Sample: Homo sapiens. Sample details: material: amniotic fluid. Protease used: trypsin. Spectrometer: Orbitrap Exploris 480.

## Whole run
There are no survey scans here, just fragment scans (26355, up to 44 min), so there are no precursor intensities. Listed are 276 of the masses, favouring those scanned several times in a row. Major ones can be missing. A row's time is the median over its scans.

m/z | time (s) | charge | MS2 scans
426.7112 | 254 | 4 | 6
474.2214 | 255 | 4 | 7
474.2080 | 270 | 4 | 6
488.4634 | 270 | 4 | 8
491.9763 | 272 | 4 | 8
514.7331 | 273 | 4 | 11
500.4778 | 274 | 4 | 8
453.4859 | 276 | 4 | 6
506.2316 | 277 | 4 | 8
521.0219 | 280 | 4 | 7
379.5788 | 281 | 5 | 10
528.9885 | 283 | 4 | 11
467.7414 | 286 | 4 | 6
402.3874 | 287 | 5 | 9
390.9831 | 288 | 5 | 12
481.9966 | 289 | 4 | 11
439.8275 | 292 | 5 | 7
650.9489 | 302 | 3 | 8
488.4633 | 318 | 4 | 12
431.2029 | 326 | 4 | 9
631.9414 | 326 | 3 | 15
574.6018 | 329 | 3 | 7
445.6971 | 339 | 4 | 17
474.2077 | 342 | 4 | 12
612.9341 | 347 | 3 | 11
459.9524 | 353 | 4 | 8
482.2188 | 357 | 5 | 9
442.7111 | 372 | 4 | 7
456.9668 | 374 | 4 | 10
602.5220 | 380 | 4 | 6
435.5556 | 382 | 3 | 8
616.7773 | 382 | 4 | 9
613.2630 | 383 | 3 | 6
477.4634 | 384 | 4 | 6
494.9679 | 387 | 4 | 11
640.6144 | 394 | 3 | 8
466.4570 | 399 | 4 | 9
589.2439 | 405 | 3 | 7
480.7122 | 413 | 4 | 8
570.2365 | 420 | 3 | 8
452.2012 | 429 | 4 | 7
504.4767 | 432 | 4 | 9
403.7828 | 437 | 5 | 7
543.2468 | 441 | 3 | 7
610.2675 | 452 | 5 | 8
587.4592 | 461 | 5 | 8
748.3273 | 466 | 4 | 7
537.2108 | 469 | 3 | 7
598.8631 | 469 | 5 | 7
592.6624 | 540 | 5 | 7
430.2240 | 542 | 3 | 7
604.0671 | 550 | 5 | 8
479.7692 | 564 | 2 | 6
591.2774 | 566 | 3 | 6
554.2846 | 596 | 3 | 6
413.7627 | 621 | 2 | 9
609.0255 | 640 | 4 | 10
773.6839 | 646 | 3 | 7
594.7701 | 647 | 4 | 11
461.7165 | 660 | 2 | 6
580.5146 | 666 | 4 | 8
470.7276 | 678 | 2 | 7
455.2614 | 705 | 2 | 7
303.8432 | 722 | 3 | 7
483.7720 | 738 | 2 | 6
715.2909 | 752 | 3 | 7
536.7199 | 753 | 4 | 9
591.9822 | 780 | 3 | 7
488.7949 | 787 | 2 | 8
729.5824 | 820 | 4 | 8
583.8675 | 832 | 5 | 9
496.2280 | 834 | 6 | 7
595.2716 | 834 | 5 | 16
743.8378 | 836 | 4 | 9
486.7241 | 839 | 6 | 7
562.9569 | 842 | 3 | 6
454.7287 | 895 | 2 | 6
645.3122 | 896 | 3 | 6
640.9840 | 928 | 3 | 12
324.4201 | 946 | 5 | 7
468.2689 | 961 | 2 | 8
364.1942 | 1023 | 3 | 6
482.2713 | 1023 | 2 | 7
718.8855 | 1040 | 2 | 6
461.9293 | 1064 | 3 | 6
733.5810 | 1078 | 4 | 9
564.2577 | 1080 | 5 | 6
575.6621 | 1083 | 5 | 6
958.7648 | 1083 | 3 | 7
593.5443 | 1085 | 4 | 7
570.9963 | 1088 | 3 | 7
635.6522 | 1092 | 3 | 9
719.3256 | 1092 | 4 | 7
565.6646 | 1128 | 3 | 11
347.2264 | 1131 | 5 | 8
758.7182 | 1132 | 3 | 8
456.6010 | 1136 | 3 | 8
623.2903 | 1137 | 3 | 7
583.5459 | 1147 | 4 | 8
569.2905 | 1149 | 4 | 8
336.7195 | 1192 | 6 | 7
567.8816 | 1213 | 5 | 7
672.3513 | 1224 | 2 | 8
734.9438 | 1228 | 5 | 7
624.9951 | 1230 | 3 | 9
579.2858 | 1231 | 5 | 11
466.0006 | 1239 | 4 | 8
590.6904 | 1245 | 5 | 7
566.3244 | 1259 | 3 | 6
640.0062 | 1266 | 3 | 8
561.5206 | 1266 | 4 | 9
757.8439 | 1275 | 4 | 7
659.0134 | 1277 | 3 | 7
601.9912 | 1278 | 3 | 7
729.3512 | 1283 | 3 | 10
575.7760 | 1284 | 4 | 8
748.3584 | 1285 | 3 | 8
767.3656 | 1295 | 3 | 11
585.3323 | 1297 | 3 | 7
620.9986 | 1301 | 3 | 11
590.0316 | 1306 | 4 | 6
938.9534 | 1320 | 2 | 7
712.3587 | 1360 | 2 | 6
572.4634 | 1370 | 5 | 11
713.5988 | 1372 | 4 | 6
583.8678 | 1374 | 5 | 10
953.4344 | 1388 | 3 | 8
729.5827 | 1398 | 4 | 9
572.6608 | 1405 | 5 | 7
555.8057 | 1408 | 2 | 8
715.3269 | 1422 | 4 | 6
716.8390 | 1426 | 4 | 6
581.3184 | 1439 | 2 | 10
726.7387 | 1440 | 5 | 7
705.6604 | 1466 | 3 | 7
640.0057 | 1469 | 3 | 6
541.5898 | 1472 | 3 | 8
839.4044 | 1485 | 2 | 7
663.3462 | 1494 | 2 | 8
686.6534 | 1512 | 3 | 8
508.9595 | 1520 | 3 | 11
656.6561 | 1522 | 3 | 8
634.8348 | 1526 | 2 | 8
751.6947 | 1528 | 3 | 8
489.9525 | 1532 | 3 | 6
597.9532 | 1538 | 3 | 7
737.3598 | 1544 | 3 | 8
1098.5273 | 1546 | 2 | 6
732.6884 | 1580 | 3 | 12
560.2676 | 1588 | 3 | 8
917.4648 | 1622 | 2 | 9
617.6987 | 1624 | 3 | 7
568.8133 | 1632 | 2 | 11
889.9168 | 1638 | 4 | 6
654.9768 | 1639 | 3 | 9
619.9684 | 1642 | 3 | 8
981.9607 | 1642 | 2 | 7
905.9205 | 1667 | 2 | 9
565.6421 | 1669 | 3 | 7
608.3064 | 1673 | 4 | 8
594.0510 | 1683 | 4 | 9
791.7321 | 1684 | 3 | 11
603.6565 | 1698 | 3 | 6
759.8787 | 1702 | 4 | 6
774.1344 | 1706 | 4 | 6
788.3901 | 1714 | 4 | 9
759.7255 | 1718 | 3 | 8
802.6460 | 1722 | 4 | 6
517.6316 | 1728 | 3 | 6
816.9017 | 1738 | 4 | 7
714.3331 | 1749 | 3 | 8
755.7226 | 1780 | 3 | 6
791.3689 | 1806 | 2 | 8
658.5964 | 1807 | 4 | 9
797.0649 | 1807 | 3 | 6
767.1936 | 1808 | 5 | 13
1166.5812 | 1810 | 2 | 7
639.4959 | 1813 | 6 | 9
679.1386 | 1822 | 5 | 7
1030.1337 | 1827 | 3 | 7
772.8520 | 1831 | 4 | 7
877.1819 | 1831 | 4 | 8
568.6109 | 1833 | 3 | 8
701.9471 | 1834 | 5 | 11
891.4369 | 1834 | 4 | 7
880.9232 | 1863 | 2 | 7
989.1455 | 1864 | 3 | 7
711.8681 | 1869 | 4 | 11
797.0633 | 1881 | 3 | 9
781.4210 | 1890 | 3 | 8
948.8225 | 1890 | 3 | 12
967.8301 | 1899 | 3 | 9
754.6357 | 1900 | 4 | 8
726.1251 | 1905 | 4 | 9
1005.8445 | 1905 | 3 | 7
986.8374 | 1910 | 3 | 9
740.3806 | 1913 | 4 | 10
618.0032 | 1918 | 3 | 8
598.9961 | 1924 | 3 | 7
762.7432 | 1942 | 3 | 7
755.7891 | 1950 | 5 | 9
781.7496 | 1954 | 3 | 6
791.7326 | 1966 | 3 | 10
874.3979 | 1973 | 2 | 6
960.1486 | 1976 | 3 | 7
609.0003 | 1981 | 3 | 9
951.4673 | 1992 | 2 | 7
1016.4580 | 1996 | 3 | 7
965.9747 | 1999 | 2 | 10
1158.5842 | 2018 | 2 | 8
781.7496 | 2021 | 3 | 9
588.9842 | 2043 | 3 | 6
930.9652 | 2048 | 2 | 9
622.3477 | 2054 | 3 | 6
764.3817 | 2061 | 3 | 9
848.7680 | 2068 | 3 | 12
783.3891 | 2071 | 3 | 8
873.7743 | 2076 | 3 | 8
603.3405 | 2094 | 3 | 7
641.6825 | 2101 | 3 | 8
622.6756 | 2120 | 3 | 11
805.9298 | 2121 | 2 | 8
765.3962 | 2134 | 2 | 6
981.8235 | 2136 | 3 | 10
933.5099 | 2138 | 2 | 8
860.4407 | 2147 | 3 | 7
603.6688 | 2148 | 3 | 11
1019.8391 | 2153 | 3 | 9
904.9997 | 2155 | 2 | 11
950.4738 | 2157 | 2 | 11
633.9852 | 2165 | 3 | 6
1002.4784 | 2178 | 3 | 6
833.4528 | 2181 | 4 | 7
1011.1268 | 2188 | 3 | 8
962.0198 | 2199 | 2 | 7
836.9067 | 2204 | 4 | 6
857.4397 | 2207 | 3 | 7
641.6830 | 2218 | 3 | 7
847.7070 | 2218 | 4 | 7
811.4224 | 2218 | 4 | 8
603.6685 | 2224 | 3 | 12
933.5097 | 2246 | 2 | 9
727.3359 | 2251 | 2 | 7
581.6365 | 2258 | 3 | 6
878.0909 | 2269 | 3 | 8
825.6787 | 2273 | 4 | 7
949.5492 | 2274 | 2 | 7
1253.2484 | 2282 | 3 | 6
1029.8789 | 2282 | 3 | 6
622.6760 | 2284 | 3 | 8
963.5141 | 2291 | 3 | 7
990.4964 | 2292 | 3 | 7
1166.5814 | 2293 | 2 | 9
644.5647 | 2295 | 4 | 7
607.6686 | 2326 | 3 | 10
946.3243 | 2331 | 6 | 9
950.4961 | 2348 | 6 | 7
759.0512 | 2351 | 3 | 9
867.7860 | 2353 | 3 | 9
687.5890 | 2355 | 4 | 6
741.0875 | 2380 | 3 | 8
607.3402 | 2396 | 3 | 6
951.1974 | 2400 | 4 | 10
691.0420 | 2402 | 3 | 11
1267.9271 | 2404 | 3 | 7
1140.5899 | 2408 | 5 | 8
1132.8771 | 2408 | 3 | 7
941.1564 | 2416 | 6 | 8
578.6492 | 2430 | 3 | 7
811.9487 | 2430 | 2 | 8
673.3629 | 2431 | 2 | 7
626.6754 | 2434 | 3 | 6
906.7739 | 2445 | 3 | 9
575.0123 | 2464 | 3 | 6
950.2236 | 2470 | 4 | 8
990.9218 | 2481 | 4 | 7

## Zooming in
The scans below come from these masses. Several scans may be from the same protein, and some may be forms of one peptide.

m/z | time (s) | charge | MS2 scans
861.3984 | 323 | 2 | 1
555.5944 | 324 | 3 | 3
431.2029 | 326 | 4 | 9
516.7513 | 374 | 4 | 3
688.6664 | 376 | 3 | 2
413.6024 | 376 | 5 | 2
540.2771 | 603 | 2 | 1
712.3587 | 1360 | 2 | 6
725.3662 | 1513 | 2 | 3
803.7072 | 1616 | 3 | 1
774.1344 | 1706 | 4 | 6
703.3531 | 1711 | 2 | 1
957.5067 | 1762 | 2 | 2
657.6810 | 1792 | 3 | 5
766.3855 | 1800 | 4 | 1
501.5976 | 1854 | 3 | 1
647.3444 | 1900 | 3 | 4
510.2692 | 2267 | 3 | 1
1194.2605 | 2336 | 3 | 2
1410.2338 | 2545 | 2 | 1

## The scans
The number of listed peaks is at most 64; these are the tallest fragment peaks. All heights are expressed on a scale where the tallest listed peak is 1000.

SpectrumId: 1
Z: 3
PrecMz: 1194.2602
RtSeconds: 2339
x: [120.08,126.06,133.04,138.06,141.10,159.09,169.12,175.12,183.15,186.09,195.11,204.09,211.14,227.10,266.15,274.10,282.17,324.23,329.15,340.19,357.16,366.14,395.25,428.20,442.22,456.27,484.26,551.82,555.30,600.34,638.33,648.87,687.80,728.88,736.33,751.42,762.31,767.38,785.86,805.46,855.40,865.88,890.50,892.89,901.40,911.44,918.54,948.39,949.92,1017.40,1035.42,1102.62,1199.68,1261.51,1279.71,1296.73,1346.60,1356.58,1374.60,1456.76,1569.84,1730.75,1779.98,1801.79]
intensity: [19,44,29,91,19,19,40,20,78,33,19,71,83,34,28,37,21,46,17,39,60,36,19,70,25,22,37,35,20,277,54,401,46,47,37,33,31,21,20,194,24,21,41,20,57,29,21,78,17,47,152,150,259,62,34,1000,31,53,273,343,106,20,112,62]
Leading candidate: C[+57.0215]TEEGK[+57.0215]WSPELPVC[+57.0215]APIIC[+57.0215]PPPSIPTFATLR
Confidence: 45%
Could also be: C[+57.0215]TE[+57.0215]EGKWSPELPVC[+57.0215]APIIC[+57.0215]PPPSIPTFATLR, 10%; C[+57.0215]TEE[+57.0215]GKWSPELPVC[+57.0215]APIIC[+57.0215]PPPSIPTFATLR, 10%
Too few site-determining ions to place the modification firmly.
From: Beta-2-glycoprotein 1 (APOH, P02749), if the peptide is right
Interpreted peaks for the first candidate: y12 at 1296.73, y12^2 at 648.87, y13 at 1456.76, y11^2 at 600.34, b11 at 1374.60, y11 at 1199.68, y7 at 805.46, b8 at 1035.42, y10 at 1102.62, y16 at 1779.98, y14 at 1569.84, internal LP at 211.14, b7 at 948.39, internal LP-CO at 183.15, internal PVC[+57.0215]A at 428.20, b15 at 1801.79, b10 at 1261.51, internal PVC[+57.0215] at 357.16, b15^2 at 901.40, internal PVC[+57.0215]API at 638.33, b11-H2O at 1356.58, y13^2 at 728.88, b8-H2O at 1017.40, internal PII at 324.23, b11^2 at 687.80, y16^2 at 890.50, internal PEL at 340.19, internal PIIC[+57.0215] at 484.26, b12^2 at 736.33, y10^2 at 551.82, y12-NH3 at 1279.71, a11 at 1346.60, b6 at 762.31, a1 at 133.04, b14^2 at 865.88, y8 at 918.54, y1 at 175.12, b15-NH3^2 at 892.89, b14 at 1730.75, b13^2 at 785.86, W immonium at 159.09, F immonium at 120.08, b16^2 at 949.92

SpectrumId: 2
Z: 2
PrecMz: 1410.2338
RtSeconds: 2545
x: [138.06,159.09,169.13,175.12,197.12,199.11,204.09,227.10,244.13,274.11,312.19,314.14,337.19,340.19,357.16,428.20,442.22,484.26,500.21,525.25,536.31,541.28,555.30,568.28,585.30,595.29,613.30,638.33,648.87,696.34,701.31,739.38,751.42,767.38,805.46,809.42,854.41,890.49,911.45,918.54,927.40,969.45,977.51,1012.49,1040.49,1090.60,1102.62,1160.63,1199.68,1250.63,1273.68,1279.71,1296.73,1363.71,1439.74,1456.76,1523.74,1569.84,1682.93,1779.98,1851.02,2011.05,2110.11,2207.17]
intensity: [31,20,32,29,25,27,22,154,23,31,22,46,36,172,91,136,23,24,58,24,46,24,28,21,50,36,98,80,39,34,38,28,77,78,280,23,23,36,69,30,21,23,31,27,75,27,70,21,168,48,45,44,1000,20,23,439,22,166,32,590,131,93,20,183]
Leading candidate: WSPELPVC[+57.0215]APIIC[+57.0215]PPPSIPTFATLR
Confidence: 99%
From: Beta-2-glycoprotein 1 (APOH, P02749)
Interpreted peaks: y12 at 1296.73, y16 at 1779.98, y13 at 1456.76, y7 at 805.46, y20 at 2207.17, internal PEL at 340.19, y11 at 1199.68, y14 at 1569.84, internal PE at 227.10, internal PVC[+57.0215]A at 428.20, y17 at 1851.02, b5 at 613.30, y18 at 2011.05, internal PVC[+57.0215] at 357.16, internal PVC[+57.0215]API at 638.33, b9 at 1040.49, y10 at 1102.62, b4 at 500.21, a5 at 585.30, b11 at 1250.63, internal PELPV at 536.31, internal SPE at 314.14, y23^2 at 1273.68, y12-NH3 at 1279.71, y12^2 at 648.87, b5-H2O at 595.29, y16^2 at 890.49, internal PELPVC[+57.0215] at 696.34, y15 at 1682.93, y8 at 918.54, y1 at 175.12, internal PT at 199.11, a9 at 1012.49, internal PIIC[+57.0215] at 484.26, internal PVC[+57.0215]AP at 525.25, y13-NH3 at 1439.74, b7 at 809.42, b8 at 969.45, b13 at 1523.74, y21^2 at 1160.63, W immonium at 159.09, b12 at 1363.71, y19 at 2110.11

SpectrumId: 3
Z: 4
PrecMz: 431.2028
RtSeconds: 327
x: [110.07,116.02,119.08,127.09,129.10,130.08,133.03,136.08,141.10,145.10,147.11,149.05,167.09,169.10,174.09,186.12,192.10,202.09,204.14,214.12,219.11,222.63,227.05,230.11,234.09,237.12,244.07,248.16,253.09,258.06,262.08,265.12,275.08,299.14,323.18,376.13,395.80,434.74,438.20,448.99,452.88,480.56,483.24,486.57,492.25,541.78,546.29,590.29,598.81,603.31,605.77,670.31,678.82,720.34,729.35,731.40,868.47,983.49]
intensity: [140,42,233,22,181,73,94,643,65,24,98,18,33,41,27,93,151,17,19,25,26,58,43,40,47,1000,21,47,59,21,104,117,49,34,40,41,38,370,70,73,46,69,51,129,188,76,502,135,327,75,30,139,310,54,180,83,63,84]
Leading candidate: TYTC[+57.0215]NVDHK[+57.0215]PSNTK
Confidence: 70%
From: Immunoglobulin heavy constant gamma 2 (IGHG2, P01859) (or a close relative), if the peptide is right
Interpreted peaks: a2 at 237.12, Y immonium at 136.08, y5 at 546.29, y7^2 at 434.74, y10^2 at 598.81, y11^2 at 678.82, y8^2 at 492.25, y1-H2O at 129.10, y12^2 at 729.35, H immonium at 110.07, y11-NH3^2 at 670.31, y12^3 at 486.57, b2 at 265.12, internal TC[+57.0215] at 262.08, internal NV-CO at 186.12, y8 at 983.49, y6 at 731.40, y9^2 at 541.78, y7 at 868.47, internal DH at 253.09, y12-H2O^2 at 720.34, y8-H2O^2 at 483.24, internal C[+57.0215]N at 275.08, y2 at 248.16, internal TC[+57.0215]-CO at 234.09, y11^3 at 452.88, internal TC[+57.0215]N at 376.13, internal HK[+57.0215] at 323.18, internal PSN at 299.14, internal NV at 214.12, internal TC[+57.0215]-H2O at 244.07

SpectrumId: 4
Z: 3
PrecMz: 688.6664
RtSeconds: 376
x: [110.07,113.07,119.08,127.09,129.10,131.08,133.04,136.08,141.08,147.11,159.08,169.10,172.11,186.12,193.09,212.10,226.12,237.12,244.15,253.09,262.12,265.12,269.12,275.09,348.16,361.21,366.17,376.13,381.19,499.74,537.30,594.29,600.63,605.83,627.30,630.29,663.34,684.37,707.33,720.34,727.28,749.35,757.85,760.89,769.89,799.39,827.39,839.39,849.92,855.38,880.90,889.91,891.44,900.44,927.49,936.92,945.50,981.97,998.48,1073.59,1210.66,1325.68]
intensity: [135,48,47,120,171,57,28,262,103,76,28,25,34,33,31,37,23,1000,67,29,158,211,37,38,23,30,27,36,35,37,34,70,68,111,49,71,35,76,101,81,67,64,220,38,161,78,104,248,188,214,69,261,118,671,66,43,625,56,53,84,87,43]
Leading candidate: TYTC[+57.0215]NVDHKPSNTK[+57.0215]VDK
Confidence: 70%
From: Immunoglobulin heavy constant gamma 2 (IGHG2, P01859) (or a close relative), if the peptide is right
Interpreted peaks: a2 at 237.12, y15^2 at 900.44, y8 at 945.50, Y immonium at 136.08, b2 at 265.12, y14^2 at 849.92, H immonium at 110.07, y15-H2O^2 at 891.44, y10^2 at 605.83, y10 at 1210.66, y9 at 1073.59, y1 at 147.11, internal PSNTK[+57.0215]V at 684.37, y15^3 at 600.63, y8-H2O at 927.49, y16^2 at 981.97, y11 at 1325.68, y13-H2O^2 at 760.89, internal TC[+57.0215]N at 376.13, internal DHK at 381.19, y11^2 at 663.34, y9^2 at 537.30, y3 at 361.21, internal DH at 253.09, C(cam) immonium at 133.04, b3 at 366.17, b3-H2O at 348.16

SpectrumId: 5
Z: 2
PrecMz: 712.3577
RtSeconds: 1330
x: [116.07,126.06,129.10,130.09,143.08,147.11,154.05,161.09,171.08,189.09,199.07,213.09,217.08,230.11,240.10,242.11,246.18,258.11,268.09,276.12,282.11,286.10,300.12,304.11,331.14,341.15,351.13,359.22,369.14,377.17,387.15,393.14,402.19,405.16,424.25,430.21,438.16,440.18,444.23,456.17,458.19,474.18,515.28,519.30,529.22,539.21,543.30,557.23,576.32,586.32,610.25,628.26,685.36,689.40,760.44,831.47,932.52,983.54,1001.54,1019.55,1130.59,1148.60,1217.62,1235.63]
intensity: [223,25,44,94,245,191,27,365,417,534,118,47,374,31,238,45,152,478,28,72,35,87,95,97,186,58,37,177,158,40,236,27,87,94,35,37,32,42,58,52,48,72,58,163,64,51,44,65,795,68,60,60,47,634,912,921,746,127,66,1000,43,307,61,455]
Leading candidate: STSESTAALGC[+57.0215]LVK
Confidence: 99%
From: Immunoglobulin heavy constant gamma 2 (IGHG2, P01859) (or a close relative)
Interpreted peaks: y10 at 1019.55, y8 at 831.47, y7 at 760.44, y5 at 576.32, y9 at 932.52, y6 at 689.40, b2 at 189.09, b3-H2O at 258.11, y12 at 1235.63, b2-H2O at 171.08, internal SE at 217.08, a2 at 161.09, y11 at 1148.60, internal AA at 143.08, b4-H2O at 387.15, y1 at 147.11, internal LGC[+57.0215] at 331.14, y4 at 519.30, internal SE-H2O at 199.07, internal SES at 304.11, y1-NH3 at 130.09, b4 at 405.16, internal SES-H2O at 286.10, b3 at 276.12, b5-H2O at 474.18, y10-H2O at 1001.54, y12-H2O at 1217.62, internal LGC[+57.0215]L at 444.23, y1-H2O at 129.10, y11-H2O at 1130.59, a4 at 377.17, internal GC[+57.0215]LV at 430.21

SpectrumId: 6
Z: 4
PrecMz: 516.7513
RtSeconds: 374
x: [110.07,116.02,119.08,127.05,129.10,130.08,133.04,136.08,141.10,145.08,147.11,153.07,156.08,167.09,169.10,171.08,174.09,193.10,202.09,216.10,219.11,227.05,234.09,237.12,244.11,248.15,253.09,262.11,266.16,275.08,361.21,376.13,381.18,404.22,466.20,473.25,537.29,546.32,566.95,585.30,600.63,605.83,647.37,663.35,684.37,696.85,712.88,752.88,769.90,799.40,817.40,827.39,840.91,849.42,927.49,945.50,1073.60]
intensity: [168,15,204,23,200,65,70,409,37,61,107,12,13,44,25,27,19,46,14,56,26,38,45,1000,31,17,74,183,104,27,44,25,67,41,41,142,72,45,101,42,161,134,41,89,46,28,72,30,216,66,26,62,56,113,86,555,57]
Leading candidate: TYTC[+57.0215]NVDHKPSNTK[+57.0215]VDK
Confidence: 90%
From: Immunoglobulin heavy constant gamma 2 (IGHG2, P01859) (or a close relative)
Interpreted peaks: a2 at 237.12, y8 at 945.50, Y immonium at 136.08, y13^2 at 769.90, H immonium at 110.07, y15^3 at 600.63, y8^2 at 473.25, y10^2 at 605.83, y1 at 147.11, y14^3 at 566.95, y11^2 at 663.35, y8-H2O at 927.49, internal DH at 253.09, y12^2 at 712.88, C(cam) immonium at 133.04, y9 at 1073.60, internal NT at 216.10, y14-H2O^2 at 840.91, internal PSNTK[+57.0215]V at 684.37, y4 at 546.32, y3 at 361.21, internal PSNTK[+57.0215] at 585.30, y5 at 647.37, internal NVDH at 466.20, y10^3 at 404.22, internal C[+57.0215]N at 275.08, internal TC[+57.0215]N at 376.13

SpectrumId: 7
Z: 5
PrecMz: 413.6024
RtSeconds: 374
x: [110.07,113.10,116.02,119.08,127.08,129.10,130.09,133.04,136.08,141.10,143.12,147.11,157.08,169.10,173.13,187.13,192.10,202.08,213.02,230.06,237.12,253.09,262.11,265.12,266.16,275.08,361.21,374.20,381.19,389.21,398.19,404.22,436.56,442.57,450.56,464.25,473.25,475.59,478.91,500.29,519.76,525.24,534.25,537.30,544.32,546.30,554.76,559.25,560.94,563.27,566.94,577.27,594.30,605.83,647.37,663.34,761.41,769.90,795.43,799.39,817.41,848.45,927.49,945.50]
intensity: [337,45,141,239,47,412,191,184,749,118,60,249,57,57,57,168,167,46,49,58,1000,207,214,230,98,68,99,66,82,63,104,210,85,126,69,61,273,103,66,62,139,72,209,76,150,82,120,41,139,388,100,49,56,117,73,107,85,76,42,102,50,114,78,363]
The same neutral mass as scan 6, at another charge and at about the same time. The peaks in common include that scan's y5, y8, y8^2, y10^2, y10^3, y11^2, y13^2 and y14^3.
Leading candidate: TYTC[+57.0215]NVDHKPSNTK[+57.0215]VDK
Confidence: 70%
From: Immunoglobulin heavy constant gamma 2 (IGHG2, P01859) (or a close relative), if the peptide is right
Interpreted peaks: a2 at 237.12, Y immonium at 136.08, y1-H2O at 129.10, y8 at 945.50, H immonium at 110.07, y8^2 at 473.25, b2 at 265.12, y10^3 at 404.22, internal DH at 253.09, y1-NH3 at 130.09, C(cam) immonium at 133.04, y11^3 at 442.57, y10^2 at 605.83, y7 at 848.45, y11^2 at 663.34, y12^3 at 475.59, y14^3 at 566.94, y3 at 361.21, y6 at 761.41, internal DHK at 381.19, y8-H2O at 927.49, y9^2 at 537.30, y13^2 at 769.90, y5 at 647.37, internal C[+57.0215]N at 275.08, y8-H2O^2 at 464.25, internal SN at 202.08

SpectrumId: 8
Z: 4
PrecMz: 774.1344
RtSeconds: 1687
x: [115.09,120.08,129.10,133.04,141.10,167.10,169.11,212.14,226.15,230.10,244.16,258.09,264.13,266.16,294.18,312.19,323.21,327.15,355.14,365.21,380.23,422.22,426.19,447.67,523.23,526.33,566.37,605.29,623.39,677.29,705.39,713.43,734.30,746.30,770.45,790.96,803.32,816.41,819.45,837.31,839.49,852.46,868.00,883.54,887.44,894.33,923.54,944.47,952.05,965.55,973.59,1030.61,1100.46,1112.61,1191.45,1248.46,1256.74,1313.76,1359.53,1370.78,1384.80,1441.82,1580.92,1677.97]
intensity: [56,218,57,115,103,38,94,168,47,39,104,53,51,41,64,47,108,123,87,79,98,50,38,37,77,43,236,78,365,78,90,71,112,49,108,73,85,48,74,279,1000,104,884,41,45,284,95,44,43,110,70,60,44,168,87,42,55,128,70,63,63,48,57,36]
Leading candidate: K[+57.0215]C[+57.0215]C[+57.0215]VEC[+57.0215]PPC[+57.0215]PAPPVAGPSVFLFPPKPK
Confidence: 20%
Could also be: [+57.0215]-KC[+57.0215]C[+57.0215]VEC[+57.0215]PPC[+57.0215]PAPPVAGPSVFLFPPKPK, 10%; KC[+57.0215]C[+57.0215]VE[+57.0215]C[+57.0215]PPC[+57.0215]PAPPVAGPSVFLFPPKPK, 5%
Too few site-determining ions to place the modification firmly.
From: Immunoglobulin heavy constant gamma 2 (IGHG2, P01859), if the peptide is right
Interpreted peaks for the first candidate: y16^2 at 839.49, b6 at 894.33, y5 at 566.37, F immonium at 120.08, y12 at 1313.76, C(cam) immonium at 133.04, b5 at 734.30, internal PPK at 323.21, y18^2 at 923.54, internal C[+57.0215]PP at 355.14, internal PPC[+57.0215]PA at 523.23, y15^2 at 790.96, y6 at 713.43, y8 at 973.59, internal PPV at 294.18, y13 at 1384.80, y15 at 1580.92, y11 at 1256.74, b9 at 1248.46, b6^2 at 447.67, y16 at 1677.97

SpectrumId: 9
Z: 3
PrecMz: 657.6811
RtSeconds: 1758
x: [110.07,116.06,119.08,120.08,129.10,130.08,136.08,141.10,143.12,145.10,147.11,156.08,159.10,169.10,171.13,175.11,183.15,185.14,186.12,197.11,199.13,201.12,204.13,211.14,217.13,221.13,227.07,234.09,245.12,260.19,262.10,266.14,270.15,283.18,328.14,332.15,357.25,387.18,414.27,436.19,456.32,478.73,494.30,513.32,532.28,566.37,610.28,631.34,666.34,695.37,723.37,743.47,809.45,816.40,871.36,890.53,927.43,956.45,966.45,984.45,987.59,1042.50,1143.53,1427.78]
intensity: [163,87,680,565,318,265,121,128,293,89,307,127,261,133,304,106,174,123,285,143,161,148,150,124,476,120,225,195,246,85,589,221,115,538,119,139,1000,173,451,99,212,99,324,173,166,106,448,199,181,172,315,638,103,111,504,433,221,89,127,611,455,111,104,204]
Leading candidate: TC[+57.0215]PK[+57.0215]PDDLPFSTVVPLK
Confidence: 40%
Could also be: [+57.0215]-TC[+57.0215]PKPDDLPFSTVVPLK, 30%
Too few site-determining ions to place the modification firmly.
From: Beta-2-glycoprotein 1 (APOH, P02749), if the peptide is right
Interpreted peaks for the first candidate: y3 at 357.25, y7 at 743.47, b8 at 984.45, F immonium at 120.08, b7 at 871.36, y9 at 987.59, internal PK[+57.0215]PDD at 610.28, y8 at 890.53, y9^2 at 494.30, internal PK[+57.0215]PDDL at 723.37, y1 at 147.11, y1-NH3 at 130.08, y4 at 456.32, y13 at 1427.78, internal PFSTVV at 631.34, a2 at 234.09, internal PFSTV at 532.28, b7^2 at 436.19, a8 at 956.45

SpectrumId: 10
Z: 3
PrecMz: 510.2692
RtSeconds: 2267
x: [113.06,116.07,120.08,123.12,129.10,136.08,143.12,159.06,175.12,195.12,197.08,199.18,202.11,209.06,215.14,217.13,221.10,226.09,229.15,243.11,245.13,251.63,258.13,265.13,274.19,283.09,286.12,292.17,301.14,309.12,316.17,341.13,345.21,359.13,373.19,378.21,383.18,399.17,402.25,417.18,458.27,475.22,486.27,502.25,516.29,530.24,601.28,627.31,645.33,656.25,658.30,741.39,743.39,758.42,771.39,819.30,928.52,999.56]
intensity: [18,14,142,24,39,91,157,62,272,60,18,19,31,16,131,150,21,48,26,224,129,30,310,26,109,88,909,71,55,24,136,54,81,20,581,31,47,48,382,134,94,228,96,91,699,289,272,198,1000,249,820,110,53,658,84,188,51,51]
Leading candidate: [+26.0157]-VC[+57.0215]PFAGILENGAVR
Confidence: 90%
From: Beta-2-glycoprotein 1 (APOH, P02749)
Interpreted peaks: y6 at 645.33, b2 at 286.12, b6 at 658.30, y5 at 516.29, y7 at 758.42, internal PFAG at 373.19, y4 at 402.25, a2 at 258.13, b4 at 530.24, b5 at 601.28, y1 at 175.12, F immonium at 120.08, internal PFA at 316.17, y7-NH3 at 741.39, y2 at 274.19, internal PFAGI at 486.27, a4 at 502.25, b7 at 771.39, a7 at 743.39, y10 at 999.56, y9 at 928.52, b3 at 383.18

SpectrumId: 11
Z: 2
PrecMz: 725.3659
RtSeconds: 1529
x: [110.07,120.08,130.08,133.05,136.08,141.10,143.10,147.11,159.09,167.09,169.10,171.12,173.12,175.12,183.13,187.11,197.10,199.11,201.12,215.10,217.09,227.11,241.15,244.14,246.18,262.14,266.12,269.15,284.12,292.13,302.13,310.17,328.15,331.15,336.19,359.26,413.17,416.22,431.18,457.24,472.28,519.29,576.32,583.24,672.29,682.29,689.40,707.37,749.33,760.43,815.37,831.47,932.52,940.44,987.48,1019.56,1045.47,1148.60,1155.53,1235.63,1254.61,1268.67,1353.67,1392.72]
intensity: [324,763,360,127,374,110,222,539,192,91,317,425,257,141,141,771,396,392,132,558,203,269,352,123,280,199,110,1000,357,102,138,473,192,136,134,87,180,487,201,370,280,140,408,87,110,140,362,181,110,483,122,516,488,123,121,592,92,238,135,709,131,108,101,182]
Relative to scan 5, the neutral mass is about 26.02 Da heavier. Recurring here: that scan's y5, y6, y7, y8, y9, y10, y11 and y12. Shifted by that mass: that scan's b2 to 215.10, b3 to 302.13, b4 to 431.18.
Leading candidate: [+26.0157]-STSESTAALGC[+57.0215]LVK
Confidence: 80%
From: Immunoglobulin heavy constant gamma 2 (IGHG2, P01859) (or a close relative), if the peptide is right
Interpreted peaks: a2 at 187.11, y12 at 1235.63, y10 at 1019.56, b2 at 215.10, y1 at 147.11, y8 at 831.47, y9 at 932.52, y7 at 760.43, y5 at 576.32, y6 at 689.40, b3-H2O at 284.12, y2 at 246.18, y11 at 1148.60, b4 at 431.18, b4-H2O at 413.17, y4 at 519.29, b3 at 302.13, internal LGC[+57.0215] at 331.15, b7-H2O at 672.29, y3 at 359.26

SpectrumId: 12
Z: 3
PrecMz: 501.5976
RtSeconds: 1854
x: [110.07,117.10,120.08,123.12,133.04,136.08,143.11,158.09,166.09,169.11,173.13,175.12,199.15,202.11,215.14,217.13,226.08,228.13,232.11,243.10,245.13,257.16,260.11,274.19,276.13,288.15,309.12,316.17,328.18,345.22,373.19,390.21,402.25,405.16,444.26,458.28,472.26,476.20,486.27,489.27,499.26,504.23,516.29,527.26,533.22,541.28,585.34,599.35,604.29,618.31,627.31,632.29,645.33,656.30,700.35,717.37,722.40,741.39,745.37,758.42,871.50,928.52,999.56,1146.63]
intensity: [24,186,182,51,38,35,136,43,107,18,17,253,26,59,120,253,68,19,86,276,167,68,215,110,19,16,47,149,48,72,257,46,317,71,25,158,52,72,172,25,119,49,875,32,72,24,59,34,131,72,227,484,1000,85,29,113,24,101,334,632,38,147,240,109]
Relative to scan 10, the neutral mass is about 26.01 Da lighter. The peaks in common include that scan's y1, y2, y4, y5, y6, y7, y9 and y10. Moved by the same mass: scan 10's b2 to 260.11, b4 to 504.23, b6 to 632.29, b7 to 745.37.
Leading candidate: VC[+57.0215]PFAGILENGAVR
Confidence: 99%
From: Beta-2-glycoprotein 1 (APOH, P02749)
Interpreted peaks: y6 at 645.33, y5 at 516.29, y7 at 758.42, b6 at 632.29, b7 at 745.37, y4 at 402.25, internal PFAG at 373.19, y1 at 175.12, internal PF-CO at 217.13, y10 at 999.56, y6-H2O at 627.31, b2 at 260.11, F immonium at 120.08, internal PFAGI at 486.27, internal PF at 245.13, internal PFA at 316.17, y9 at 928.52, a6 at 604.29, y5-NH3 at 499.26, a7 at 717.37, y2 at 274.19, y11 at 1146.63, y7-NH3 at 741.39, a2 at 232.11, internal C[+57.0215]PF at 405.16, y2-NH3 at 257.16, b4 at 504.23, y1-NH3 at 158.09, C(cam) immonium at 133.04, y8 at 871.50, internal PFAGIL at 599.35, internal GAV at 228.13

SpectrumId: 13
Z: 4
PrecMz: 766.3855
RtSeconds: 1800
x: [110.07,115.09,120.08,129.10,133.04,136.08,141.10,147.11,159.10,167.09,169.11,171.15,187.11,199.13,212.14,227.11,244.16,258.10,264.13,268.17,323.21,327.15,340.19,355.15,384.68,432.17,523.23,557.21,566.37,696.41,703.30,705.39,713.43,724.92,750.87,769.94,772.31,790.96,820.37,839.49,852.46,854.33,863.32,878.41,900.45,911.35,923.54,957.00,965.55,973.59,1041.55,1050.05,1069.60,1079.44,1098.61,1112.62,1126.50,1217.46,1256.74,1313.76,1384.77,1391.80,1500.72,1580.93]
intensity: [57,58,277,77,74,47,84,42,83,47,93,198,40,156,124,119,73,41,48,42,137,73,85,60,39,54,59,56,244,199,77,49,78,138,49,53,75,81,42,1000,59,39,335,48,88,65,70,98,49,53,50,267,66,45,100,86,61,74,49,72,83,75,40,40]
Leading candidate: [+26.0157]-KC[+57.0215]C[+57.0215]VEC[+57.0215]PPC[+57.0215]PAPPVAGPSVFLFPPKPK
Confidence: 35%
From: Immunoglobulin heavy constant gamma 2 (IGHG2, P01859), if the peptide is right
Interpreted peaks: y16^2 at 839.49, b6 at 863.32, F immonium at 120.08, y5 at 566.37, y6-NH3 at 696.41, y15^2 at 790.96, y6 at 713.43, b5 at 703.30, b9 at 1217.46, C(cam) immonium at 133.04, y12 at 1313.76, y18^2 at 923.54, internal C[+57.0215]PP at 355.15, internal PPC[+57.0215]PA at 523.23, b6^2 at 432.17, y8 at 973.59, y11 at 1256.74, internal PVA at 268.17, y1 at 147.11, y15 at 1580.93

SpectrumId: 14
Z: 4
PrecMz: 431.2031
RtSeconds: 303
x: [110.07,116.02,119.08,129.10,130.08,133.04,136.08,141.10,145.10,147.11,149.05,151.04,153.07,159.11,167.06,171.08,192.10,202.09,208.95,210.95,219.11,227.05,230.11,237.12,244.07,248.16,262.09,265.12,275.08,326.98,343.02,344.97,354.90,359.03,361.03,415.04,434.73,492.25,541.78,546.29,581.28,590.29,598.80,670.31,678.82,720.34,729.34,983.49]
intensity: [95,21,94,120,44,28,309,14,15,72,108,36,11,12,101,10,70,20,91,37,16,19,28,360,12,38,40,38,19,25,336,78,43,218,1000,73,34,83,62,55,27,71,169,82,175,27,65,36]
Leading candidate: TYTC[+57.0215]NVDH[+57.0215]KPSNTK
Confidence: 35%
Could also be: TYTC[+57.0215]NVDHK[+57.0215]PSNTK, 35%
Too few site-determining ions to place the modification firmly.
From: Immunoglobulin heavy constant gamma 2 (IGHG2, P01859) (or a close relative), if the peptide is right
Interpreted peaks for the first candidate: a2 at 237.12, Y immonium at 136.08, y11^2 at 678.82, y10^2 at 598.80, y1-H2O at 129.10, H immonium at 110.07, y8^2 at 492.25, y11-NH3^2 at 670.31, y10-NH3^2 at 590.29, y12^2 at 729.34, y9^2 at 541.78, y5 at 546.29, y2 at 248.16, b2 at 265.12, y8 at 983.49, y7^2 at 434.73, C(cam) immonium at 133.04, y12-H2O^2 at 720.34

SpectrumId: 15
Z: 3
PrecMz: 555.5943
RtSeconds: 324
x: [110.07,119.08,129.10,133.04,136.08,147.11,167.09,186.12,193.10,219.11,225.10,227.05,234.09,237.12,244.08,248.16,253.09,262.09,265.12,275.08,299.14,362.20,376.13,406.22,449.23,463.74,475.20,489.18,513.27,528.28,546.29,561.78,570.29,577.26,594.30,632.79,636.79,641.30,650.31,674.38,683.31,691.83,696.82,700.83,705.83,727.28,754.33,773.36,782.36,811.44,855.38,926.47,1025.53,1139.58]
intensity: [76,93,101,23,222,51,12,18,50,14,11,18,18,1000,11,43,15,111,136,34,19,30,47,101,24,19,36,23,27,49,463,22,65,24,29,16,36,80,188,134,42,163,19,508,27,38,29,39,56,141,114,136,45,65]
Relative to scan 6, the neutral mass is about 399.22 Da lighter. Recurring here: that scan's y1. Shifted by that mass, divided by the ion's charge: scan 6's y5 to 248.16 (y2 here), y8 to 546.29 (y5 here), y9 to 674.38 (y6 here), y10^2 to 406.22 (y7^2 here), y11^2 to 463.74 (y8^2 here).
Leading candidate: TYTC[+57.0215]NVDHKPSNTK
Confidence: 99%
From: Immunoglobulin heavy constant gamma 2 (IGHG2, P01859) (or a close relative)
Interpreted peaks: a2 at 237.12, y12^2 at 700.83, y5 at 546.29, Y immonium at 136.08, y11^2 at 650.31, y12-H2O^2 at 691.83, y7 at 811.44, b2 at 265.12, y8 at 926.47, y6 at 674.38, internal TC[+57.0215] at 262.09, y1-H2O at 129.10, y7^2 at 406.22, y11-H2O^2 at 641.30, H immonium at 110.07, y10^2 at 570.29, y10 at 1139.58, y13^2 at 782.36, y1 at 147.11, y5-H2O at 528.28, internal TC[+57.0215]N at 376.13, y9 at 1025.53, y2 at 248.16, y13-H2O^2 at 773.36, internal TC[+57.0215]NV at 475.20, internal C[+57.0215]N at 275.08, y3 at 362.20, y9^2 at 513.27, y4 at 449.23, C(cam) immonium at 133.04, internal C[+57.0215]NVD at 489.18, y10-NH3^2 at 561.78, internal PSN at 299.14, y8^2 at 463.74, internal TC[+57.0215]-CO at 234.09, internal DH at 253.09, internal DH-CO at 225.10, internal TC[+57.0215]-H2O at 244.08

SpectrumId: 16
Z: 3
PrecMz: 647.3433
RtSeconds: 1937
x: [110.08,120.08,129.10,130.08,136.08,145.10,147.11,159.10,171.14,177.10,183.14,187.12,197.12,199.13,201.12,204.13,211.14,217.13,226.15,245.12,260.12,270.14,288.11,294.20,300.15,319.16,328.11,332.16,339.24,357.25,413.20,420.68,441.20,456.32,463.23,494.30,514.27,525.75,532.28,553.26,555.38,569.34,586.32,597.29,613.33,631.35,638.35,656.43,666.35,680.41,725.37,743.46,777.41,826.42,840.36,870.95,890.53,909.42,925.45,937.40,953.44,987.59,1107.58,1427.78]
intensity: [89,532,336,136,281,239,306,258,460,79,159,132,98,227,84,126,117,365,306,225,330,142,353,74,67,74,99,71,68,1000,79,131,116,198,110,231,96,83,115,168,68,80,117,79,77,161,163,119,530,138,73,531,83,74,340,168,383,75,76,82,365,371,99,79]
Leading candidate: [+26.0157]-TC[+57.0215]PKPDDLPFSTVVPLK
Confidence: 85%
From: Beta-2-glycoprotein 1 (APOH, P02749)
Interpreted peaks: y3 at 357.25, F immonium at 120.08, y7 at 743.46, internal PKPDDL at 666.35, y8 at 890.53, y9 at 987.59, b8 at 953.44, b7 at 840.36, y1 at 147.11, y9^2 at 494.30, y4 at 456.32, internal PKPDD at 553.26, internal PFSTVV at 631.35, b7^2 at 420.68, y6 at 656.43, internal PDDL at 441.20, internal PFSTV at 532.28, internal PDD at 328.11, b9^2 at 525.75, y13 at 1427.78, a8 at 925.45, internal PFS at 332.16, y5 at 555.38, y3-H2O at 339.24

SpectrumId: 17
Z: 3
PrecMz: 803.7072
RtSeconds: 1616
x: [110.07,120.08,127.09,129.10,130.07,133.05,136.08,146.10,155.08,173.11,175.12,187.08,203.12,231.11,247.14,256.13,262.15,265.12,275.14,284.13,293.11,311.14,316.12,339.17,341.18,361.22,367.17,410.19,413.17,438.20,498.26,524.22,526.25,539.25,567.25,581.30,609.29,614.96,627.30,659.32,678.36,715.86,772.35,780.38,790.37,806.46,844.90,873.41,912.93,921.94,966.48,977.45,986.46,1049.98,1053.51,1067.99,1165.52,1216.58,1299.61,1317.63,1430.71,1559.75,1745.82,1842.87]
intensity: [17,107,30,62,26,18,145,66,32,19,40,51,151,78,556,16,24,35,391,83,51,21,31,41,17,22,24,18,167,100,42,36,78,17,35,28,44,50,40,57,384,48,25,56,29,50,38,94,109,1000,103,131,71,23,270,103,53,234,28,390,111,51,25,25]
Leading candidate: [+26.0157]-TFYEPGEEITYSC[+57.0215]KPGYVSR
Confidence: 70%
From: Beta-2-glycoprotein 1 (APOH, P02749), if the peptide is right
Interpreted peaks: y16^2 at 921.94, a2 at 247.14, b2 at 275.14, y11 at 1317.63, y6 at 678.36, y9 at 1053.51, y10 at 1216.58, internal EPGE at 413.17, Y immonium at 136.08, y17-H2O^2 at 977.45, y12 at 1430.71, y16-H2O^2 at 912.93, F immonium at 120.08, y18^2 at 1067.99, y8 at 966.48, b3 at 438.20, y15^2 at 873.41, internal EPG at 284.13, internal PGEEI at 526.25, y17^2 at 986.46, y11^2 at 659.32, y13^2 at 780.38, y13 at 1559.75, internal YE at 293.11, y12^2 at 715.86, internal PGEEIT at 627.30, y1 at 175.12, y14^2 at 844.90, b4 at 567.25, internal TY at 265.12, internal GEE at 316.12, y5 at 581.30, y11-H2O at 1299.61, y16 at 1842.87, y15 at 1745.82, y2 at 262.15, y3 at 361.22, a4 at 539.25

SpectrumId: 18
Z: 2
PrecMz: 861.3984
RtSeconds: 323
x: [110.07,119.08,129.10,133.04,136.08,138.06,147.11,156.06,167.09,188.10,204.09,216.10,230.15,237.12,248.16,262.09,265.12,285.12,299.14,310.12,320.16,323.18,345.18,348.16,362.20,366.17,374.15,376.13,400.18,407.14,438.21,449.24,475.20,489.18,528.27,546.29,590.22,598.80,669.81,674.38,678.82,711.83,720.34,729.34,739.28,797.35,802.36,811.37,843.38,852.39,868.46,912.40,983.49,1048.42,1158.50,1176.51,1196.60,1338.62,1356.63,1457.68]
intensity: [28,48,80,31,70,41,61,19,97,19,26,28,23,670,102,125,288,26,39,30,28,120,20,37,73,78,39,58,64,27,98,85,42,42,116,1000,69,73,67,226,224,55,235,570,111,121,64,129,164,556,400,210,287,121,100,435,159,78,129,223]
Against scan 15, the neutral mass is about 57.02 Da heavier. Recurring here: that scan's b2, y1, y2, y3, y4, y5 and y6. Shifted by that mass, divided by the ion's charge: scan 15's y7 to 868.46, y8 to 983.49, y10 to 1196.60, y10^2 to 598.80, y11^2 to 678.82.
Leading candidate: TYTC[+57.0215]NVDH[+57.0215]KPSNTK
Confidence: 90%
From: Immunoglobulin heavy constant gamma 2 (IGHG2, P01859) (or a close relative)
Interpreted peaks: y5 at 546.29, a2 at 237.12, y12^2 at 729.34, p-H2O^2 at 852.39, b9 at 1176.51, y7 at 868.46, b2 at 265.12, y8 at 983.49, y12-H2O^2 at 720.34, y6 at 674.38, y11^2 at 678.82, y12 at 1457.68, y10 at 1196.60, y11 at 1356.63, internal TC[+57.0215] at 262.09, b8 at 1048.42, internal H[+57.0215]K at 323.18, y5-H2O at 528.27, y2 at 248.16, b9-H2O at 1158.50, internal DH[+57.0215]K at 438.21, y4 at 449.24, y1-H2O at 129.10, y11-H2O at 1338.62, b3 at 366.17, y3 at 362.20, y10^2 at 598.80, Y immonium at 136.08, y11-H2O^2 at 669.81, internal PSNT at 400.18, y13-NH3^2 at 802.36, y1 at 147.11, internal TC[+57.0215]N at 376.13, internal C[+57.0215]NVD at 489.18, internal TC[+57.0215]NV at 475.20, internal C[+57.0215]NV at 374.15, internal PSN at 299.14, b3-H2O at 348.16, C(cam) immonium at 133.04, internal DH[+57.0215] at 310.12, H immonium at 110.07, internal NT at 216.10, y2-H2O at 230.15, y3-NH3 at 345.18, internal NT-CO at 188.10

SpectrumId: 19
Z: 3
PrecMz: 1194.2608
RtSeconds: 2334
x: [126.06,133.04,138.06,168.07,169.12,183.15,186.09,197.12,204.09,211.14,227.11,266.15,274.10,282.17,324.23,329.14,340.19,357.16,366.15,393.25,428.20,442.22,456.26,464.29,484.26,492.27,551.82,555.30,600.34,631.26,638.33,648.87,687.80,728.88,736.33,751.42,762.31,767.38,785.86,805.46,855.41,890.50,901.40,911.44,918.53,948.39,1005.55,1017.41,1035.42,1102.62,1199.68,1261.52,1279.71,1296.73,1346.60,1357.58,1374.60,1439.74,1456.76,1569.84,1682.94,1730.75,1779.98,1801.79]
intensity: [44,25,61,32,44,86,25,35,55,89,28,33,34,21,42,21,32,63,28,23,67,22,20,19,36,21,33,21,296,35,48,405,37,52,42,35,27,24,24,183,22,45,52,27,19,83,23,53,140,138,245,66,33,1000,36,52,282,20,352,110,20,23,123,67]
Leading candidate: C[+57.0215]TEEGK[+57.0215]WSPELPVC[+57.0215]APIIC[+57.0215]PPPSIPTFATLR
Confidence: 45%
Could also be: C[+57.0215]TE[+57.0215]EGKWSPELPVC[+57.0215]APIIC[+57.0215]PPPSIPTFATLR, 10%; C[+57.0215]TEE[+57.0215]GKWSPELPVC[+57.0215]APIIC[+57.0215]PPPSIPTFATLR, 10%
Too few site-determining ions to place the modification firmly.
From: Beta-2-glycoprotein 1 (APOH, P02749), if the peptide is right
Interpreted peaks for the first candidate: y12 at 1296.73, y12^2 at 648.87, y13 at 1456.76, y11^2 at 600.34, b11 at 1374.60, y11 at 1199.68, y7 at 805.46, b8 at 1035.42, y10 at 1102.62, y16 at 1779.98, y14 at 1569.84, internal LP at 211.14, internal LP-CO at 183.15, b7 at 948.39, internal PVC[+57.0215]A at 428.20, b15 at 1801.79, b10 at 1261.52, internal PVC[+57.0215] at 357.16, b8-H2O at 1017.41, y13^2 at 728.88, b11-NH3 at 1357.58, b15^2 at 901.40, internal PVC[+57.0215]API at 638.33, y16^2 at 890.50, internal PII at 324.23, b12^2 at 736.33, b11^2 at 687.80, internal PIIC[+57.0215] at 484.26, a11 at 1346.60, b10^2 at 631.26, y10^2 at 551.82, y12-NH3 at 1279.71, b6 at 762.31, a1 at 133.04, b13^2 at 785.86, b14 at 1730.75, y15 at 1682.94, y13-NH3 at 1439.74, y8 at 918.53

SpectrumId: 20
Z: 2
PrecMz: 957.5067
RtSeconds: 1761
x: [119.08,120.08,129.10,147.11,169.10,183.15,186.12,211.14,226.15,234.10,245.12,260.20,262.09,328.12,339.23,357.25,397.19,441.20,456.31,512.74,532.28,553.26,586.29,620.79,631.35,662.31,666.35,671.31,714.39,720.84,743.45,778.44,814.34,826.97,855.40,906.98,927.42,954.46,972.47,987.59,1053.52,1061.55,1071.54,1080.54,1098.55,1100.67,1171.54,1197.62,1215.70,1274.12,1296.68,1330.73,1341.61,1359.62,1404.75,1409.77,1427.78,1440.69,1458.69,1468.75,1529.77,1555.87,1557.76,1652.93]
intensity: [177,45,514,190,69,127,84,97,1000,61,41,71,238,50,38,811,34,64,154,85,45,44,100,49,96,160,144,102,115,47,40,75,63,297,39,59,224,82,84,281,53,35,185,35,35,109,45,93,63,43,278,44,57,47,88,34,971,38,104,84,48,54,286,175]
Against scan 16, this peptide measures about 26.01 Da lighter. Recurring here: scan 16's y1, y3, y9 and y13. Moved by the same mass, divided by the ion's charge: scan 16's b7 to 814.34, b8 to 927.42, b9^2 to 512.74.
Leading candidate: TC[+57.0215]PKPDDLPFSTVVPLK
Confidence: 99%
From: Beta-2-glycoprotein 1 (APOH, P02749)
Interpreted peaks: internal PK at 226.15, y13 at 1427.78, y3 at 357.25, y1-H2O at 129.10, y15^2 at 826.97, b14 at 1557.76, y9 at 987.59, b2 at 262.09, b8 at 927.42, y1 at 147.11, y15 at 1652.93, internal PKPDDL at 666.35, internal LP-CO at 183.15, y13^2 at 714.39, y10 at 1100.67, b13 at 1458.69, b12-H2O^2 at 671.31, internal LP at 211.14, internal PFSTVV at 631.35, b9^2 at 512.74, y14^2 at 778.44, y2 at 260.20, internal PDDL at 441.20, y11 at 1215.70, b7 at 814.34, y16^2 at 906.98, b12-H2O at 1341.61, y14 at 1555.87, b11-H2O^2 at 620.79, a14 at 1529.77, b12 at 1359.62, b13-H2O^2 at 720.84, F immonium at 120.08, internal PFSTV at 532.28, b10 at 1171.54, internal PKPDD at 553.26, y12 at 1330.73, b13-H2O at 1440.69, y13-H2O at 1409.77

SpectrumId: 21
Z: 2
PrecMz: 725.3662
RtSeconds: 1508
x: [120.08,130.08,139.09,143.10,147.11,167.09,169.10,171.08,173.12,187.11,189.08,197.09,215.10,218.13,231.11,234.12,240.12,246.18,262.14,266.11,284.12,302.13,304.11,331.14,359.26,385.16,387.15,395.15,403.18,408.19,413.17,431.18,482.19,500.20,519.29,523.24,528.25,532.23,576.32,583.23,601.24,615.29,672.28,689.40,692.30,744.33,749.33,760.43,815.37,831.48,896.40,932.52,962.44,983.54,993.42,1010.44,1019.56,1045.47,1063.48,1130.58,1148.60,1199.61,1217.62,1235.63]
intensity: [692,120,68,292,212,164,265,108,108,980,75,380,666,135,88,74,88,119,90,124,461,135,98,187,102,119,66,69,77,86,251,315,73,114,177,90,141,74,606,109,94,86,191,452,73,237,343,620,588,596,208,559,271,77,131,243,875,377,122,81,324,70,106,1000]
Against scan 5, this peptide measures about 26.02 Da heavier. The peaks in common include scan 5's y5, y6, y7, y8, y9, y10, y11 and y12. Shifted by that mass: scan 5's b2 to 215.10, b3 to 302.13, b4 to 431.18.
Leading candidate: [+26.0157]-STSESTAALGC[+57.0215]LVK
Confidence: 80%
From: Immunoglobulin heavy constant gamma 2 (IGHG2, P01859) (or a close relative), if the peptide is right
Interpreted peaks: y12 at 1235.63, a2 at 187.11, y10 at 1019.56, b2 at 215.10, y7 at 760.43, y5 at 576.32, y8 at 831.48, y9 at 932.52, b3-H2O at 284.12, y6 at 689.40, b2-H2O at 197.09, y11 at 1148.60, b4 at 431.18, b4-H2O at 413.17, y1 at 147.11, b7-H2O at 672.28, internal LGC[+57.0215] at 331.14, y4 at 519.29, b3 at 302.13, y2 at 246.18, b5-H2O at 500.20, y12-H2O at 1217.62, y3 at 359.26, internal SES at 304.11, b6-H2O at 601.24, y11-H2O at 1130.58

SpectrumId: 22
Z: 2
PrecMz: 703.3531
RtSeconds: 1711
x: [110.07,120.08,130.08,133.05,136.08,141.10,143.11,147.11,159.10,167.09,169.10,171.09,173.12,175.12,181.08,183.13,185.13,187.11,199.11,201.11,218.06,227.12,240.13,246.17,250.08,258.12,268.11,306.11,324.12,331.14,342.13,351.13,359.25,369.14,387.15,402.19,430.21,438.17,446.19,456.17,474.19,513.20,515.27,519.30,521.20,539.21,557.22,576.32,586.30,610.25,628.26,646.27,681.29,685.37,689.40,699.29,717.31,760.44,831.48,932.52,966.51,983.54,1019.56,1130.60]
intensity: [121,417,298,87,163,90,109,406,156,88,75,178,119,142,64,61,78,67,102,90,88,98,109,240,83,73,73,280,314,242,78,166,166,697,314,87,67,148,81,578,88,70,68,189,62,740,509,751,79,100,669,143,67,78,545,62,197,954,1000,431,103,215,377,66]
Leading candidate: S[-18.0106]TSESTAALGC[+57.0215]LVK
Confidence: 25%
Could also be: ST[-18.0106]SESTAALGC[+57.0215]LVK, 25%; STSE[-18.0106]STAALGC[+57.0215]LVK, 20%; STS[-18.0106]ESTAALGC[+57.0215]LVK, 20%
Too few site-determining ions to place the modification firmly.
From: Immunoglobulin heavy constant gamma 2 (IGHG2, P01859) (or a close relative)
Interpreted peaks for the first candidate: y8 at 831.48, y7 at 760.44, y5 at 576.32, b4-H2O at 369.14, b7-H2O at 628.26, b5-H2O at 456.17, y6 at 689.40, b6-H2O at 557.22, y9 at 932.52, y1 at 147.11, y10 at 1019.56, b4 at 387.15, y1-NH3 at 130.08, internal LGC[+57.0215] at 331.14, b8 at 717.31, y4 at 519.30, b7 at 646.27, b5 at 474.19, a5 at 446.19, internal AL at 185.13, internal GC[+57.0215]LV at 430.21, y11-H2O at 1130.60, b8-H2O at 699.29

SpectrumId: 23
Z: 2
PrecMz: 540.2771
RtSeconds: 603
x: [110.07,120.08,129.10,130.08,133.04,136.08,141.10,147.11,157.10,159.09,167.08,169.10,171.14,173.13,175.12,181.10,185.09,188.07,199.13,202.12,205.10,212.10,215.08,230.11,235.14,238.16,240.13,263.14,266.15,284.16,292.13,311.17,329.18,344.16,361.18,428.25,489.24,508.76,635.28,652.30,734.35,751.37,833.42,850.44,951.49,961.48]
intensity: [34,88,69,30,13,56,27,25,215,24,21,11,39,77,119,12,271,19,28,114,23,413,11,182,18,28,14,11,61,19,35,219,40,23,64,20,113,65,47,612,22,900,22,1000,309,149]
Leading candidate: [+57.0215]-ATVVYQGER
Confidence: 85%
From: Beta-2-glycoprotein 1 (APOH, P02749)
Interpreted peaks: y7 at 850.44, y6 at 751.37, y5 at 652.30, b2-H2O at 212.10, y8 at 951.49, b3-H2O at 311.17, b2 at 230.11, y1 at 175.12, a2 at 202.12, y4 at 489.24, y3 at 361.18, Y immonium at 136.08, y5-NH3 at 635.28, b3 at 329.18, internal YQ at 292.13, y3-NH3 at 344.16, y6-NH3 at 734.35, y7-NH3 at 833.42, b4 at 428.25, internal VY-CO at 235.14, internal VY at 263.14

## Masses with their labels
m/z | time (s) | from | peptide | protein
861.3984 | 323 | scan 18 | TYTC[+57.0215]NVDH[+57.0215]KPSNTK | IGHG2 (or a close relative)
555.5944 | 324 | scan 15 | TYTC[+57.0215]NVDHKPSNTK | IGHG2 (or a close relative)
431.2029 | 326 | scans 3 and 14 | TYTC[+57.0215]NVDHK[+57.0215]PSNTK (uncertain) | IGHG2 (or a close relative), if the peptide is right
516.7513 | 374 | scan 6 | TYTC[+57.0215]NVDHKPSNTK[+57.0215]VDK | IGHG2 (or a close relative)
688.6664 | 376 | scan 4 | TYTC[+57.0215]NVDHKPSNTK[+57.0215]VDK (uncertain) | IGHG2 (or a close relative), if the peptide is right
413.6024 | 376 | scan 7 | TYTC[+57.0215]NVDHKPSNTK[+57.0215]VDK (uncertain) | IGHG2 (or a close relative), if the peptide is right
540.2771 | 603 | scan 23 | [+57.0215]-ATVVYQGER | APOH
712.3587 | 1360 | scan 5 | STSESTAALGC[+57.0215]LVK | IGHG2 (or a close relative)
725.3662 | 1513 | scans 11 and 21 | [+26.0157]-STSESTAALGC[+57.0215]LVK (uncertain) | IGHG2 (or a close relative), if the peptide is right
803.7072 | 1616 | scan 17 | [+26.0157]-TFYEPGEEITYSC[+57.0215]KPGYVSR (uncertain) | APOH, if the peptide is right
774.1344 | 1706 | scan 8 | K[+57.0215]C[+57.0215]C[+57.0215]VEC[+57.0215]PPC[+57.0215]PAPPVAGPSVFLFPPKPK (only a guess) | IGHG2, if the peptide is right
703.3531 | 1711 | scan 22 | S[-18.0106]TSESTAALGC[+57.0215]LVK (site uncertain) | IGHG2 (or a close relative)
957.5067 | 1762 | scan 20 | TC[+57.0215]PKPDDLPFSTVVPLK | APOH
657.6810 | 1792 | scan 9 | TC[+57.0215]PK[+57.0215]PDDLPFSTVVPLK (only a guess) | APOH, if the peptide is right
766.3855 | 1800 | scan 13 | [+26.0157]-KC[+57.0215]C[+57.0215]VEC[+57.0215]PPC[+57.0215]PAPPVAGPSVFLFPPKPK (only a guess) | IGHG2, if the peptide is right
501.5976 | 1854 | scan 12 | VC[+57.0215]PFAGILENGAVR | APOH
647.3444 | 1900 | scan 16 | [+26.0157]-TC[+57.0215]PKPDDLPFSTVVPLK | APOH
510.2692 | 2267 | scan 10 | [+26.0157]-VC[+57.0215]PFAGILENGAVR | APOH
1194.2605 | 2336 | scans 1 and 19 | C[+57.0215]TEEGK[+57.0215]WSPELPVC[+57.0215]APIIC[+57.0215]PPPSIPTFATLR (only a guess) | APOH, if the peptide is right
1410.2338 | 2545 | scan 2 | WSPELPVC[+57.0215]APIIC[+57.0215]PPPSIPTFATLR | APOH

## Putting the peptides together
- Scans 2, 10, 12, 16, 20 and 23: 4 peptides of Beta-2-glycoprotein 1 (APOH, P02749). These scans cover residues 22-38, 83-96, 130-154 and 271-279 of its 345 residues. Scans 1, 9, 17 and 19 may belong here too.
- Scans 5, 6, 15, 18 and 22: 3 peptides of Immunoglobulin heavy constant gamma 2 (IGHG2, P01859). These scans cover residues 17-30 and 80-96 of its 395 residues. Each could also come from a close relative. Scans 3, 4, 7, 8, 11, 13, 14 and 21 may belong here too.